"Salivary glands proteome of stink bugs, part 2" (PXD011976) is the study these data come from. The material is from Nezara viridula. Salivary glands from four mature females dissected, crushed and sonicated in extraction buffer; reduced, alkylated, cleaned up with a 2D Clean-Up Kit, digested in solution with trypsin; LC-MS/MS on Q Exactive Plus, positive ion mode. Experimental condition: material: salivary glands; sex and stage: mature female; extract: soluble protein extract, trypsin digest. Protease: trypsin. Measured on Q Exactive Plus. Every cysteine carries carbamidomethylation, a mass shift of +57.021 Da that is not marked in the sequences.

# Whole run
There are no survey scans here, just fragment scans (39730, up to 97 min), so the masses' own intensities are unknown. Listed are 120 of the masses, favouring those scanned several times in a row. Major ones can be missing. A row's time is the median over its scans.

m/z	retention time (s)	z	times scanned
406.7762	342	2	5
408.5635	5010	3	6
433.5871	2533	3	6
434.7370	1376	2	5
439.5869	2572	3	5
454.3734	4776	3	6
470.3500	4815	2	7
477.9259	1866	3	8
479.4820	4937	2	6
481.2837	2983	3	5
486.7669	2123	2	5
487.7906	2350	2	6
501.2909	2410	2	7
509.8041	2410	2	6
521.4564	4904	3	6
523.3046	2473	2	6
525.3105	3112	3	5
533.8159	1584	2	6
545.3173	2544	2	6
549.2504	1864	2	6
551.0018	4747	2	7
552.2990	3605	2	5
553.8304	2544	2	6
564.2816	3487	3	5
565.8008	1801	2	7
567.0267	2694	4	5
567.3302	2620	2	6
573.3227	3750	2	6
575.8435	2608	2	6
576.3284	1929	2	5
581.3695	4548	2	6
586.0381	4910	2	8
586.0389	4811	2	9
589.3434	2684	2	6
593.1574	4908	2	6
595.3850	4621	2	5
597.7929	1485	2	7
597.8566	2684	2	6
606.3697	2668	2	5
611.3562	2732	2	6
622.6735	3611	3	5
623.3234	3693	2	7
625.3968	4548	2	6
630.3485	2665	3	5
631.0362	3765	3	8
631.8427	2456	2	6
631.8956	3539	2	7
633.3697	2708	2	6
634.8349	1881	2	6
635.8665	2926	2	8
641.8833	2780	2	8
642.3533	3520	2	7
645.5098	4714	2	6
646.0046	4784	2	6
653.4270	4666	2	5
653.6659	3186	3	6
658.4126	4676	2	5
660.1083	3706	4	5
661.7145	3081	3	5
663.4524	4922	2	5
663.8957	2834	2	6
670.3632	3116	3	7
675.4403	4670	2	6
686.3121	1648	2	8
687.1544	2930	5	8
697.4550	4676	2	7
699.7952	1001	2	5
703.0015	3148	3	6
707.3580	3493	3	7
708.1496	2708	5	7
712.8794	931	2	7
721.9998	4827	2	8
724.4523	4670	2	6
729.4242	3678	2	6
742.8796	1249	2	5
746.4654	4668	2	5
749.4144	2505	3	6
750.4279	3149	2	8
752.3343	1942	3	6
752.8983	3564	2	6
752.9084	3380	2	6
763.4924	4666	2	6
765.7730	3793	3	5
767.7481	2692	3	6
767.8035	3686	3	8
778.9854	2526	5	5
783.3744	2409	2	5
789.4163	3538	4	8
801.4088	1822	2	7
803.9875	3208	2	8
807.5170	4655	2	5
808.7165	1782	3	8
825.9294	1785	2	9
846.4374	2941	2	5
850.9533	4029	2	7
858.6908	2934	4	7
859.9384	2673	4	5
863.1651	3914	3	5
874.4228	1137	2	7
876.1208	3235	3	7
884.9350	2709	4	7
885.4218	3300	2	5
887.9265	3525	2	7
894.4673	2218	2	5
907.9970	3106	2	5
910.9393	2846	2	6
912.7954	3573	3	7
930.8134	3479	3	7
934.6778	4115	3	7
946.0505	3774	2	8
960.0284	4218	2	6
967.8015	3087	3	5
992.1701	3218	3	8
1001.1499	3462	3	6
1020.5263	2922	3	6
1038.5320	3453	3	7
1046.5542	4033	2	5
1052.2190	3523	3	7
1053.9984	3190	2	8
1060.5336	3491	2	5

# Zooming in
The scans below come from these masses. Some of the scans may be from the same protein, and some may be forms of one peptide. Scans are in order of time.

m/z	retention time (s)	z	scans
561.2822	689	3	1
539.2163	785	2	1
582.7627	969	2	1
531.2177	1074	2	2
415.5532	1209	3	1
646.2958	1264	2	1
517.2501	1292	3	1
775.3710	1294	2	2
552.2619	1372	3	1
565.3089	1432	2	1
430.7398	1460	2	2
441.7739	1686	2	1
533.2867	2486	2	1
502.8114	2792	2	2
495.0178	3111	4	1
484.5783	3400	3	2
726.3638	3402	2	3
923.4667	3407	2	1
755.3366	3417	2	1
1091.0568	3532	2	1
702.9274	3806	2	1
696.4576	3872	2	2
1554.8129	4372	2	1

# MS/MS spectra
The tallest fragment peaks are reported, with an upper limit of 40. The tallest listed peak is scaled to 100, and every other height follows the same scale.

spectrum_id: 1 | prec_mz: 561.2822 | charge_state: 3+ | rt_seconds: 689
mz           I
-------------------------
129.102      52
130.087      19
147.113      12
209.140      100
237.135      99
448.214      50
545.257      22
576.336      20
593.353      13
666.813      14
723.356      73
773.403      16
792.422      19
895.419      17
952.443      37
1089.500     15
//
Identified fragments: no ion series assigned
Call: unassigned

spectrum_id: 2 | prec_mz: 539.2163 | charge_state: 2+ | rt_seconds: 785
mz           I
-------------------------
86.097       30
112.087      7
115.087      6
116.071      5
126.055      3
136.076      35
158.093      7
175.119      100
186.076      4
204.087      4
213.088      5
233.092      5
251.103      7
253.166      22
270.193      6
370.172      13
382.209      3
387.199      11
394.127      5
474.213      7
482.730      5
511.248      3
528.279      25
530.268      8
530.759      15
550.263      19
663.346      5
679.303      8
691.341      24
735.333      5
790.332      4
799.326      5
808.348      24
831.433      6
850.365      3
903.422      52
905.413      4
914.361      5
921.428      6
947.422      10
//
Identified fragments: y(7) = 799.326, y(8) +D = 914.361, b(3) +YDD = 394.127, y(7)-CH4SO = 735.333, y(8)-CH4SO = 850.365, a(2) = 251.103, immonium Y = 136.076
Call: YDDM[Oxidation]ASTMK 0.45; or YDDMASTM[Oxidation]K 0.45
Too few site-determining ions to place the modification firmly.
Protein: 14-3-3 protein zeta (NEZAVI_LOCUS13507, A0A9P0MVN1)

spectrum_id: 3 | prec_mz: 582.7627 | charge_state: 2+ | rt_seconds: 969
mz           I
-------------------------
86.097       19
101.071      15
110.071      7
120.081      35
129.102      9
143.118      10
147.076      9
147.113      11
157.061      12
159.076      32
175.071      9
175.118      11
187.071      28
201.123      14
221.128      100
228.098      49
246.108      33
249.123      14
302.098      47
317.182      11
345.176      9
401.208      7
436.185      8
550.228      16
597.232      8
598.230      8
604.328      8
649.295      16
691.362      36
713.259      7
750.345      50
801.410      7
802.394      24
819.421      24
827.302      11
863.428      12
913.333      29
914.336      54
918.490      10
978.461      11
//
Identified fragments: y(1) +K = 147.113, y(3) +CE = 436.185, y(4) +N = 550.228, y(5) +V = 649.295, y(6) +T = 750.345, y(7) +I = 863.428, y(8) +D = 978.461, b(2) +DA = 187.071, b(3) +D = 302.098, y(1)-H2O = 129.102, a(2) = 159.076, immonium L/I = 86.097
Call: DADITVNCEK 0.99
Protein: AP-3 complex subunit beta (NEZAVI_LOCUS12655, A0A9P0HLA6)
Probable co-eluting peptide: SSAVQSGVDSVK/2 at m/z 582.30, with b(2) = 175.071, b(3) = 246.108, b(4) = 345.176, y(6) = 604.328, y(7) = 691.362, y(8) = 819.421, y(9) = 918.490

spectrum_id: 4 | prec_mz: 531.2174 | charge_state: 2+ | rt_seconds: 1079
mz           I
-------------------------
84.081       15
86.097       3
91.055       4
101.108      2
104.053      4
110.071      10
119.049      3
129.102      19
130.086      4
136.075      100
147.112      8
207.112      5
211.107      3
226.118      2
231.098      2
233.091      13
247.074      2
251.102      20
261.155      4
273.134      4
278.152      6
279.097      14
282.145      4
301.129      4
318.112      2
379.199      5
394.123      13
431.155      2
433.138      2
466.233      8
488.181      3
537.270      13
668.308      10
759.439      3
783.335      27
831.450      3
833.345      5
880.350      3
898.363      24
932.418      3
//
Identified fragments: y(1) +K = 147.112, y(2) +M = 278.152, y(3) +T = 379.199, y(4) +S = 466.233, y(5) +A = 537.270, y(6) +M = 668.308, y(7) +D = 783.335, y(8) +D = 898.363, b(2) +YD = 279.097, b(3) +D = 394.123, y(1)-H2O = 129.102, y(1)-NH3 = 130.086, y(8)-H2O = 880.350, a(2) = 251.102, int DM = 247.074, int DMA = 318.112, int DDMA = 433.138, immonium K-NH3 = 84.081, immonium K = 101.108, immonium M = 104.053, immonium Y = 136.075
Call: YDDMASTMK 0.99
Protein: 14-3-3 protein zeta (NEZAVI_LOCUS13507, A0A9P0MVN1)

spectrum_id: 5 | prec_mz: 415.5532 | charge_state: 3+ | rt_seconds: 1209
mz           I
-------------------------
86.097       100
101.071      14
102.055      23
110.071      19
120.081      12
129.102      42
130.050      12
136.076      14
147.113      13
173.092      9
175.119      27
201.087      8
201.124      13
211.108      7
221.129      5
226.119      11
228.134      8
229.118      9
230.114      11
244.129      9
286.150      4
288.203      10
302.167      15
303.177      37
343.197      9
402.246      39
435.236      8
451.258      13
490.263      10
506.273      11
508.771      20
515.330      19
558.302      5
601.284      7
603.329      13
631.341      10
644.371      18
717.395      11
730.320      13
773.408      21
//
Identified fragments: y(1) +R = 175.119, y(2) +Q = 303.177, y(3) +V = 402.246, y(4) +L = 515.330, y(5) +E = 644.371, y(6) +E = 773.408, y(7)(2+) +K = 451.258, y(8)(2+) +D = 508.771, y(9)(2+) +V = 558.302, b(1) +[Acetyl]-S = 130.050, b(2) +V = 229.118, b(5) +DKE = 601.284, b(6) +E = 730.320, y(2)-NH3 = 286.150, b(2)-H2O = 211.108, a(1) = 102.055, a(2) = 201.124, int VQ = 228.134, int DK = 244.129, int VDK = 343.197, immonium L/I = 86.097, immonium Q = 101.071
Call: [Acetyl]-SVDKEELVQR 0.99
Protein: 14-3-3 protein zeta (NEZAVI_LOCUS13507, A0A9P0MVN1)

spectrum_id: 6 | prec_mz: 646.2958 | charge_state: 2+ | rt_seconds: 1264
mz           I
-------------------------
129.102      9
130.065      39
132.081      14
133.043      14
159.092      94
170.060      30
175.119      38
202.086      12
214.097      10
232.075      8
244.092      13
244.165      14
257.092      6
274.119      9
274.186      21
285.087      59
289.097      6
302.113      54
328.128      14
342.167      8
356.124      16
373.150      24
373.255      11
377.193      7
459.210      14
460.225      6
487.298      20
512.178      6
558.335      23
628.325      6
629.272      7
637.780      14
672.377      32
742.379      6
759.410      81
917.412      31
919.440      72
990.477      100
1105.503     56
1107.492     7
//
Identified fragments: y(1) +R = 175.119, y(2) +V = 274.186, y(3) +V = 373.255, y(4) +N = 487.298, y(5) +A = 558.335, y(6) +N = 672.377, y(7) +S = 759.410, y(8) +C = 919.440, y(8)(2+) = 460.225, y(9) +A = 990.477, y(10) +D = 1105.503, b(2) +WD = 302.113, b(3) +A = 373.150, y(7)-NH3 = 742.379, a(2) = 274.119, prec-NH3(2+) = 637.780, int AC = 232.075, immonium C(cam) = 133.043, immonium W = 159.092
Call: WDACSNANVVR 0.99
Protein: Lysophospholipid acyltransferase 5 (NEZAVI_LOCUS12658, A0A9P0HM16)

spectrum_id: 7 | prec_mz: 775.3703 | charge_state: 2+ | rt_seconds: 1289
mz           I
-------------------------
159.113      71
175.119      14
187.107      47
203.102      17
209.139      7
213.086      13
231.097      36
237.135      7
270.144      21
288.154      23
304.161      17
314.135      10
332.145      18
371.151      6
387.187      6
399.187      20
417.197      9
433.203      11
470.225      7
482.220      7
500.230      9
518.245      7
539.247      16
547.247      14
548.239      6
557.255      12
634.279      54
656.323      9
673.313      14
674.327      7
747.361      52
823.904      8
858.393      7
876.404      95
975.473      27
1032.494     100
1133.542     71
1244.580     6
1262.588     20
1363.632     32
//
Identified fragments: y(1) +R = 175.119, y(2) +E = 304.161, y(3) +E = 433.203, y(4) +N = 547.247, y(5) +S = 634.279, y(6) +L = 747.361, y(7) +E = 876.404, y(8) +V = 975.473, y(9) +G = 1032.494, y(10) +T = 1133.542, y(11) +E = 1262.588, y(12) +T = 1363.632, b(2) +SV = 187.107, b(3) +T = 288.154, b(4) +E = 417.197, b(5) +T = 518.245, y(7)-H2O = 858.393, y(11)-H2O = 1244.580, y(12)-H2O(2+) = 673.313, b(3)-H2O = 270.144, b(4)-H2O = 399.187, b(5)-H2O = 500.230, b(6)-H2O = 557.255, b(7)-H2O = 656.323, a(2) = 159.113, int TE-CO = 203.102, int TE-H2O = 213.086, int TE = 231.097, int TET-H2O = 314.135, int TET = 332.145, int ETGV = 387.187
Call: SVTETGVELSNEER 0.99
Protein: 14-3-3 protein zeta (NEZAVI_LOCUS13507, A0A9P0MVN1)

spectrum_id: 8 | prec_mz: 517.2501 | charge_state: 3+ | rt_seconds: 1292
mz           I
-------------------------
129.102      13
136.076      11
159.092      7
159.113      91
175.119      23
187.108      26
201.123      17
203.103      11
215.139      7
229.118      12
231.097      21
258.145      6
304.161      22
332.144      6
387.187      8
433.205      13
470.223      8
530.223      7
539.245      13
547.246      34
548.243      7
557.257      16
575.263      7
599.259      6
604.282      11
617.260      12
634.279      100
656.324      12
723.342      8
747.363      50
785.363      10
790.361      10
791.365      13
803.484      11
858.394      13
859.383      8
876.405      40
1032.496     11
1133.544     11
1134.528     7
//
Same neutral mass as scan 7, in a different charge state and at about the same time. The peaks in common include scan 7's y(2), y(3), y(4), y(5), y(6), y(7), y(9) and y(10).
Identified fragments: y(1) +R = 175.119, y(2) +E = 304.161, y(3) +E = 433.205, y(4) +N = 547.246, y(5) +S = 634.279, y(6) +L = 747.363, y(7) +E = 876.405, y(9) +GV = 1032.496, y(10) +T = 1133.544, b(2) +SV = 187.108, b(6) = 575.263, y(4)-NH3 = 530.223, y(7)-H2O = 858.394, y(7)-NH3 = 859.383, y(13)-NH3(2+) = 723.342, b(6)-H2O = 557.257, b(7)-H2O = 656.324, b(8)-H2O = 785.363, a(2) = 159.113, int VT = 201.123, int TE-CO = 203.103, int VE = 229.118, int TE = 231.097, int TGV = 258.145, int TET = 332.144, int ETGV = 387.187
Call: SVTETGVELSNEER 0.99
Protein: 14-3-3 protein zeta (NEZAVI_LOCUS13507, A0A9P0MVN1)

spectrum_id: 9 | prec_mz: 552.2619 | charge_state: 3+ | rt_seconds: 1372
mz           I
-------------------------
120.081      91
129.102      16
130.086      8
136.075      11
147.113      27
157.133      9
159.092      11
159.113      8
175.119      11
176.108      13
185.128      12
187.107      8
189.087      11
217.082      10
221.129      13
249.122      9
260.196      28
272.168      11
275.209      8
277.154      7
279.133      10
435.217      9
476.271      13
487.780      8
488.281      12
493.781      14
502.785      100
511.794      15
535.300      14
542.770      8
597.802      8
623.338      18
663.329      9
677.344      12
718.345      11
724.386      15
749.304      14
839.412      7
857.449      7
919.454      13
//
Identified fragments: y(1) +K = 147.113, y(2) +I = 260.196, y(4) +TD = 476.271, y(5) +F = 623.338, y(6) +T = 724.386, y(7) +D = 839.412, b(2) +FT = 249.122, y(1)-H2O = 129.102, y(1)-NH3 = 130.086, a(2) = 221.129, immonium F = 120.081
Call: FTNHTNTDTFTDIK 0.99
Protein: AP-3 complex subunit beta (NEZAVI_LOCUS12655, A0A9P0HLA6)

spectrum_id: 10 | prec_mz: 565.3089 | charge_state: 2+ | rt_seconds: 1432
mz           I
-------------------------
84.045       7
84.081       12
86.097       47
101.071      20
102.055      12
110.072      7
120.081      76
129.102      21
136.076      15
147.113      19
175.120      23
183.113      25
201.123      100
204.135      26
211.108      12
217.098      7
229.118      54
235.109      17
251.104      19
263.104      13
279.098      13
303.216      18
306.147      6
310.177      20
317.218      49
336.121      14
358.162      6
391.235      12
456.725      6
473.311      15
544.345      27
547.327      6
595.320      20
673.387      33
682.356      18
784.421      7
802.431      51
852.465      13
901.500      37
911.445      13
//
Identified fragments: y(1) +K = 147.113, y(2) +G = 204.135, y(3) +L = 317.218, y(5) +GV = 473.311, y(6) +A = 544.345, y(7) +E = 673.387, y(8) +E = 802.431, y(9) +V = 901.500, b(2) +EV = 229.118, y(1)-H2O = 129.102, y(8)-H2O = 784.421, b(2)-H2O = 211.108, b(3)-H2O = 310.177, a(1) = 102.055, a(2) = 201.123, int VEE = 358.162, immonium E-H2O = 84.045, immonium K-NH3 = 84.081, immonium L/I = 86.097
Call: EVVEEAGVLGK 0.99
Protein: Nudix hydrolase domain-containing protein (NEZAVI_LOCUS8687, A0A9P0MNI0)

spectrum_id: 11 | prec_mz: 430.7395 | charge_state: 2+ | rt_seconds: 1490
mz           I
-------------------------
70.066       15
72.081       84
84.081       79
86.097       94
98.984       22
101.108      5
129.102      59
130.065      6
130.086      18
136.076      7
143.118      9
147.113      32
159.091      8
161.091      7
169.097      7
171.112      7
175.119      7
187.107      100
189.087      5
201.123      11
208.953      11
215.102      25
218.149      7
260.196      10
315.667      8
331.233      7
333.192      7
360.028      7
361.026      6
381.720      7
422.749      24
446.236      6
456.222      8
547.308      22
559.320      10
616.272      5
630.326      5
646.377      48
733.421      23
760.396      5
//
Identified fragments: y(1) +K = 147.113, y(2) +A = 218.149, y(3) +L = 331.233, y(5) +SE = 547.308, y(6) +V = 646.377, b(2) +DV = 215.102, y(1)-H2O = 129.102, y(1)-NH3 = 130.086, y(2)-NH3 = 201.123, a(2) = 187.107, immonium V = 72.081, immonium K-NH3 = 84.081, immonium L/I = 86.097, immonium K = 101.108
Call: DVVSELAK 0.90
Protein: Innexin (inx, A0A9P0HJ17)

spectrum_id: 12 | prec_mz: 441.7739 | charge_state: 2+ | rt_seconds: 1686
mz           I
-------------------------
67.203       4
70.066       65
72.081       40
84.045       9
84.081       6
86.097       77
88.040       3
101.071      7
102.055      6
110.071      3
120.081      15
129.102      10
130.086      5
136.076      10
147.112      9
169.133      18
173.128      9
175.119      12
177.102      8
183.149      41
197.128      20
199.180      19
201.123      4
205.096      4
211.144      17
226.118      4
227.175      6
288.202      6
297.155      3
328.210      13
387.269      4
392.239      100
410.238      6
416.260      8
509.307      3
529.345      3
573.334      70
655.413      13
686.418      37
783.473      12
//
Identified fragments: y(1) +R = 175.119, y(3) +LV = 387.269, y(5) +GE = 573.334, y(6) +I = 686.418, y(7) +P = 783.473, y(7)(2+) = 392.239, b(2) +VP = 197.128, a(2) = 169.133, int PI-CO = 183.149, int PI = 211.144, immonium P = 70.066, immonium V = 72.081, immonium E-H2O = 84.045, immonium L/I = 86.097, immonium E = 102.055
Call: VPIGELVR 0.99
Protein: AP-3 complex subunit beta (NEZAVI_LOCUS12655, A0A9P0HLA6)

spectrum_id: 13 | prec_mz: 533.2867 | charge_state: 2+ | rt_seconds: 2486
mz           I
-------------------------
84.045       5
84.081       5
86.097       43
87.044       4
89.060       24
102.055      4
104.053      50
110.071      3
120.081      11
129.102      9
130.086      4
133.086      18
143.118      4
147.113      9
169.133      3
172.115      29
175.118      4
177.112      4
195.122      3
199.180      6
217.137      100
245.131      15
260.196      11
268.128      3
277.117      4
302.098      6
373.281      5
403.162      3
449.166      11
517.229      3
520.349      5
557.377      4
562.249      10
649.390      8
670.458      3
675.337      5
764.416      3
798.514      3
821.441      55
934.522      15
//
Identified fragments: y(1) +K = 147.113, y(2) +L = 260.196, y(3) +I = 373.281, y(4) +F = 520.349, y(5) +E = 649.390, y(6) +D = 764.416, y(7) +G = 821.441, y(8) +L = 934.522, b(2) +ML = 245.131, y(1)-H2O = 129.102, y(1)-NH3 = 130.086, a(2) = 217.137, int EF = 277.117, int GDE = 302.098, int GDEF = 449.166, immonium E-H2O = 84.045, immonium K-NH3 = 84.081, immonium L/I = 86.097, immonium E = 102.055, immonium M = 104.053, immonium F = 120.081
Call: MLGDEFILK 0.99
Protein: Lysophospholipid acyltransferase 5 (NEZAVI_LOCUS12658, A0A9P0HM16)

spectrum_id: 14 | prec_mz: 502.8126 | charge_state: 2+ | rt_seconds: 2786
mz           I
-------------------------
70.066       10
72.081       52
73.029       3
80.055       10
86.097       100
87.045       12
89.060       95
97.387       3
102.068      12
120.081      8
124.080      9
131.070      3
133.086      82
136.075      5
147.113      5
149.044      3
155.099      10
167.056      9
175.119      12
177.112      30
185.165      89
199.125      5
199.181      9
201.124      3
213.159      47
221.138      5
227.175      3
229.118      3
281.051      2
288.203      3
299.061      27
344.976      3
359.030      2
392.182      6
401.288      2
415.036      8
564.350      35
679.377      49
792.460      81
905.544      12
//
Identified fragments: y(1) +R = 175.119, y(2) +L = 288.203, y(3) +L = 401.288, y(4) +Y = 564.350, y(5) +D = 679.377, y(6) +I = 792.460, y(7) +L = 905.544, b(2) +VL = 213.159, a(2) = 185.165, int LI-CO = 199.181, int ID-CO = 201.124, int LI = 227.175, int ID = 229.118, int IDY = 392.182, immonium V = 72.081, immonium L/I = 86.097, immonium Y = 136.075
Call: VLIDYLLR 0.99
Protein: Innexin (inx, A0A9P0HJ17)

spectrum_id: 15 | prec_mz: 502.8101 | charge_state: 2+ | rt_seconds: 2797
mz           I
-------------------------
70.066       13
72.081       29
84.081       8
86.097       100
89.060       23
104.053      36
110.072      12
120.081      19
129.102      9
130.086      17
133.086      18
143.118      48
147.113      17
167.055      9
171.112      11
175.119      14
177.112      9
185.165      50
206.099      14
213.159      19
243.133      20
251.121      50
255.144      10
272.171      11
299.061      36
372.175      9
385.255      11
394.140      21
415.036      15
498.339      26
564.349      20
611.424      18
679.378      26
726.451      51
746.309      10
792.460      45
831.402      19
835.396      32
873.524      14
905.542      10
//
Same precursor as scan 14 and at about the same time. Recurring here: scan 14's b(2), y(1), y(4), y(5), y(6) and y(7).
Identified fragments: y(1) +R = 175.119, y(4) +YLL = 564.349, y(5) +D = 679.378, y(6) +I = 792.460, y(7) +L = 905.542, b(2) +VL = 213.159, a(2) = 185.165, immonium V = 72.081, immonium L/I = 86.097
Call: VLIDYLLR 0.99
Protein: Innexin (inx, A0A9P0HJ17)

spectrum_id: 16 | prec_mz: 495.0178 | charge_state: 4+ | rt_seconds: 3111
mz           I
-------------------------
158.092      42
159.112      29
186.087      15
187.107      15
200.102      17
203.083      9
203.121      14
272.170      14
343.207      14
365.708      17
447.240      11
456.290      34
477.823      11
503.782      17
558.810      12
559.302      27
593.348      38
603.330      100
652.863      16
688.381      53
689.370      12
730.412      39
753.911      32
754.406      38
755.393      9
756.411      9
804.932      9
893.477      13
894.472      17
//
Identified fragments: y(2) +PR = 272.170, y(3) +A = 343.207, y(4) +L = 456.290, y(5) +H = 593.348, y(6) +H = 730.412, y(6)(2+) = 365.708, y(7) +Y = 893.477, y(7)(2+) = 447.240, y(8)(2+) +L = 503.782, y(10)(2+) +AQ = 603.330, y(11)(2+) +V = 652.863, y(12)(2+) +A = 688.381, y(13)(2+) +M = 753.911, b(2) +NA = 186.087, y(9)-NH3(2+) = 559.302, a(2) = 158.092, int SV-CO = 159.112, int SV = 187.107, int AQ = 200.102, int MA = 203.083, y(13)(2+) 13C = 754.406
Call: NASVVMAVAQLYHHLAPR 0.99
Protein: AP-3 complex subunit beta (NEZAVI_LOCUS12655, A0A9P0HLA6)

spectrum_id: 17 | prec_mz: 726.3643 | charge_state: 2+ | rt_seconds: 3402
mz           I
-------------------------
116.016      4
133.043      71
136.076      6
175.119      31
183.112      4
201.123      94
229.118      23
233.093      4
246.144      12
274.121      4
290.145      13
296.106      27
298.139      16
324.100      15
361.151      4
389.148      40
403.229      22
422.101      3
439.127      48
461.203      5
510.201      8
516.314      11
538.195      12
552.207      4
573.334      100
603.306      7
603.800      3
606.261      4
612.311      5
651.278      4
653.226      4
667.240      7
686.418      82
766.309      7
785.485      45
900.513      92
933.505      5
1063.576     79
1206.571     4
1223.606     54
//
Identified fragments: y(1) +R = 175.119, y(2) +D = 290.145, y(3) +L = 403.229, y(4) +L = 516.314, y(5) +G = 573.334, y(6) +L = 686.418, y(7) +V = 785.485, y(8) +D = 900.513, y(9) +Y = 1063.576, y(10) +C = 1223.606, y(10)(2+) = 612.311, b(2) +DI = 229.118, b(3) +C = 389.148, b(4) +Y = 552.207, b(5) +D = 667.240, b(6) +V = 766.309, y(10)-NH3 = 1206.571, y(10)-H2O(2+) = 603.306, y(10)-NH3(2+) = 603.800, a(2) = 201.123, a(3) = 361.151, int IC = 274.121, int CY-CO = 296.106, int CY = 324.100, int CYD = 439.127, int CYDV = 538.195, immonium C(cam) = 133.043, immonium Y = 136.076
Call: DICYDVLGLLDR 0.99
Protein: 14-3-3 protein zeta (NEZAVI_LOCUS13507, A0A9P0MVN1)

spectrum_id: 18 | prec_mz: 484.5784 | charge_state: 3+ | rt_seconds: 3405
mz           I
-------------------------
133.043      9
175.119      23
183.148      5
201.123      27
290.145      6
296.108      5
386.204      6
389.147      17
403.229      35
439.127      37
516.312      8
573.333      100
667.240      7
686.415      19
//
The same neutral mass as scan 17, in a different charge state and at about the same time. The peaks in common include scan 17's b(3), b(5), y(1), y(2), y(3), y(4), y(5) and y(6).
Identified fragments: y(1) +R = 175.119, y(2) +D = 290.145, y(3) +L = 403.229, y(4) +L = 516.312, y(5) +G = 573.333, y(6) +L = 686.415, b(3) +DIC = 389.147, b(5) +YD = 667.240, y(3)-NH3 = 386.204, a(2) = 201.123, int CYD = 439.127, immonium C(cam) = 133.043
Call: DICYDVLGLLDR 0.99
Protein: 14-3-3 protein zeta (NEZAVI_LOCUS13507, A0A9P0MVN1)

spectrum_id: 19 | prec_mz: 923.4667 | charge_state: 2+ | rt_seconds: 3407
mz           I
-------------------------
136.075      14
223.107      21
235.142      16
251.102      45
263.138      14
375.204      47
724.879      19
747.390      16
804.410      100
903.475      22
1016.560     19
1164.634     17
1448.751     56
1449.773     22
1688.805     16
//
Identified fragments: y(3) +PMK = 375.204, y(6) +PQF = 747.390, y(7) +G = 804.410, y(8) +V = 903.475, y(9) +L = 1016.560, y(13) = 1448.751, y(13)(2+) = 724.879, b(2) +SY = 251.102, a(2) = 223.107, immonium Y = 136.075
Call: SYFPTSFLVGPQFPMK 0.90
Protein: Lysophospholipid acyltransferase 5 (NEZAVI_LOCUS12658, A0A9P0HM16)

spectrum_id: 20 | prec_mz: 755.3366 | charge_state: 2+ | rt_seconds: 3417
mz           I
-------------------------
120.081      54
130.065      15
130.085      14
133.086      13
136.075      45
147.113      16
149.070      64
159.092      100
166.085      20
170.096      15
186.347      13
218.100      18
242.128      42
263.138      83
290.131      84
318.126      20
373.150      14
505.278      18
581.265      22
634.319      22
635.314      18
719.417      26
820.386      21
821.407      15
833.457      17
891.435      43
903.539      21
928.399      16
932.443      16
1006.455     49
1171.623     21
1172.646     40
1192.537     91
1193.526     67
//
Identified fragments: y(1) +K = 147.113, y(5) = 505.278, y(6) +E = 634.319, y(8) +AW = 891.435, y(9) +D = 1006.455, y(10) +W = 1192.537, b(2) +WM = 318.126, y(1)-NH3 = 130.085, a(2) = 290.131, int WDA = 373.150, immonium W = 159.092
Call: WMWDAWEGGLMK 0.99
Protein: Innexin (inx, A0A9P0HJ17)

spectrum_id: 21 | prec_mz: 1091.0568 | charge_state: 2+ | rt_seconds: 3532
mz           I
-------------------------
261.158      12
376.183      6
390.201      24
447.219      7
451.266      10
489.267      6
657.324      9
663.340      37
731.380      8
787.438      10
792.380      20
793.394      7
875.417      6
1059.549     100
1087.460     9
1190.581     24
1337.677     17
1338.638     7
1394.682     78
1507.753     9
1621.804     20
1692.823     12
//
Identified fragments: y(3) +IYR = 451.266, y(5) +PD = 663.340, y(6) +E = 792.380, y(9) +PAV = 1059.549, y(10) +M = 1190.581, y(11) +F = 1337.677, y(12) +G = 1394.682, y(13) +L = 1507.753, y(14) +N = 1621.804, y(15) +A = 1692.823, b(2) +IF = 261.158, b(3) +E = 390.201, b(4) +V = 489.267, b(7) +ANL = 787.438, b(6)-NH3 = 657.324, int FEV = 376.183, int FEVA = 447.219
Call: IFEVANLGFMPAVEPDIYR 0.99
Protein: AP-3 complex subunit beta (NEZAVI_LOCUS12655, A0A9P0HLA6)

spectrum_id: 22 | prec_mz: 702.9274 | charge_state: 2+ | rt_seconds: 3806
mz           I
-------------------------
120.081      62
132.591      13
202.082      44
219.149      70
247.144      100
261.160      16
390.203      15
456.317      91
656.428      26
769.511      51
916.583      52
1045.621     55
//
Identified fragments: y(4) = 456.317, y(6) +SL = 656.428, y(7) +L = 769.511, y(8) +F = 916.583, y(9) +E = 1045.621, b(2) +VF = 247.144, a(2) = 219.149, int FL = 261.160, int FLE = 390.203, immonium F = 120.081
Call: VFLEFLSLPVIK 0.99
Protein: Lysophospholipid acyltransferase 5 (NEZAVI_LOCUS12658, A0A9P0HM16)

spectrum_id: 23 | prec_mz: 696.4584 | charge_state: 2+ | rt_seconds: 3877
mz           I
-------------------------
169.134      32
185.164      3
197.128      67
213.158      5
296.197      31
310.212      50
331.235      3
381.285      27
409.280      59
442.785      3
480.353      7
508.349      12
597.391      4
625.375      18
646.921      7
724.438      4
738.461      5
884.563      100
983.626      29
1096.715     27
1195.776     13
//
Identified fragments: y(3) +AIK = 331.235, y(8) = 884.563, y(8)(2+) = 442.785, y(9) +V = 983.626, y(10) +I = 1096.715, y(11) +V = 1195.776, y(12)(2+) +P = 646.921, b(2) +VP = 197.128, b(3) +V = 296.197, b(4) +I = 409.280, b(5) +V = 508.349, a(2) = 169.134, a(4) = 381.285, a(5) = 480.353, int VI-CO = 185.164, int VI = 213.158, int PVI = 310.212, int PIVMLA = 625.375
Call: VPVIVPIVMLAIK 0.99
Protein: AP-3 complex subunit beta (NEZAVI_LOCUS12655, A0A9P0HLA6)

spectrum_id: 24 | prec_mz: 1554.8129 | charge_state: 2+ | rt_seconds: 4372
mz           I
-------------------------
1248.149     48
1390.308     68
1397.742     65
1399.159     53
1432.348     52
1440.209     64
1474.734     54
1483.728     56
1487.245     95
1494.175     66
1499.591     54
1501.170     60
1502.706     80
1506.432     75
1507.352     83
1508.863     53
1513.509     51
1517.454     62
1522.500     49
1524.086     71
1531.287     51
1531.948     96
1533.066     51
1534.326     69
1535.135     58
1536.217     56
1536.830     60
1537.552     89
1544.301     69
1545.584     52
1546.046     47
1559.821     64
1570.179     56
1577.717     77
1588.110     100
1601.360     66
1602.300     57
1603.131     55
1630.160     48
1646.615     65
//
Identified fragments: no ion series assigned
Call: none found

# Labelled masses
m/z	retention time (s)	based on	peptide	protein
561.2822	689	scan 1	unknown	-
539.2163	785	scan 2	YDDM[Oxidation]ASTMK (site uncertain)	14-3-3 protein zeta (A0A9P0MVN1)
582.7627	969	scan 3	DADITVNCEK	AP-3 complex subunit beta (A0A9P0HLA6)
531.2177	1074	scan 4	YDDMASTMK	14-3-3 protein zeta (A0A9P0MVN1)
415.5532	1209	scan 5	[Acetyl]-SVDKEELVQR	14-3-3 protein zeta (A0A9P0MVN1)
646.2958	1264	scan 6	WDACSNANVVR	Lysophospholipid acyltransferase 5 (A0A9P0HM16)
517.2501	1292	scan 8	SVTETGVELSNEER	14-3-3 protein zeta (A0A9P0MVN1)
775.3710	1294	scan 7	SVTETGVELSNEER	14-3-3 protein zeta (A0A9P0MVN1)
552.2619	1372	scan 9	FTNHTNTDTFTDIK	AP-3 complex subunit beta (A0A9P0HLA6)
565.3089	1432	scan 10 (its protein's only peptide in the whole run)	EVVEEAGVLGK	Nudix hydrolase domain-containing protein (A0A9P0MNI0) (rests on one peptide)
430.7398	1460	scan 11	DVVSELAK	inx
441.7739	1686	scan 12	VPIGELVR	AP-3 complex subunit beta (A0A9P0HLA6)
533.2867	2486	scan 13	MLGDEFILK	Lysophospholipid acyltransferase 5 (A0A9P0HM16)
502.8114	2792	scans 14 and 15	VLIDYLLR	inx
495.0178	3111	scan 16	NASVVMAVAQLYHHLAPR	AP-3 complex subunit beta (A0A9P0HLA6)
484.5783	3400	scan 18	DICYDVLGLLDR	14-3-3 protein zeta (A0A9P0MVN1)
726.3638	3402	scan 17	DICYDVLGLLDR	14-3-3 protein zeta (A0A9P0MVN1)
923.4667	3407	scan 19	SYFPTSFLVGPQFPMK	Lysophospholipid acyltransferase 5 (A0A9P0HM16)
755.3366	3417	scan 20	WMWDAWEGGLMK	inx
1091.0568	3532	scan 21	IFEVANLGFMPAVEPDIYR	AP-3 complex subunit beta (A0A9P0HLA6)
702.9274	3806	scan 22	VFLEFLSLPVIK	Lysophospholipid acyltransferase 5 (A0A9P0HM16)
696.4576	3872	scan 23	VPVIVPIVMLAIK	AP-3 complex subunit beta (A0A9P0HLA6)
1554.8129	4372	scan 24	unknown	-

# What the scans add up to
- Scans 2, 4, 5, 7, 8, 17 and 18: 4 peptides of 14-3-3 protein zeta (NEZAVI_LOCUS13507, A0A9P0MVN1). These scans cover residues 2-11, 21-43 and 94-105 of its 247 residues.
- Scans 3, 9, 12, 16, 21 and 23: 6 peptides of AP-3 complex subunit beta (NEZAVI_LOCUS12655, A0A9P0HLA6). These scans cover residues 136-148, 302-319, 865-878, 937-944, 983-1001 and 1026-1035 of its 1052 residues.
- Scans 6, 13, 19 and 22: 4 peptides of Lysophospholipid acyltransferase 5 (NEZAVI_LOCUS12658, A0A9P0HM16). These scans cover residues 1-9, 171-186, 294-304 and 388-399 of its 470 residues.
- Scans 11, 14, 15 and 20: 3 peptides of Innexin (inx, A0A9P0HJ17). These scans cover residues 216-227, 249-256 and 432-439 of its 448 residues.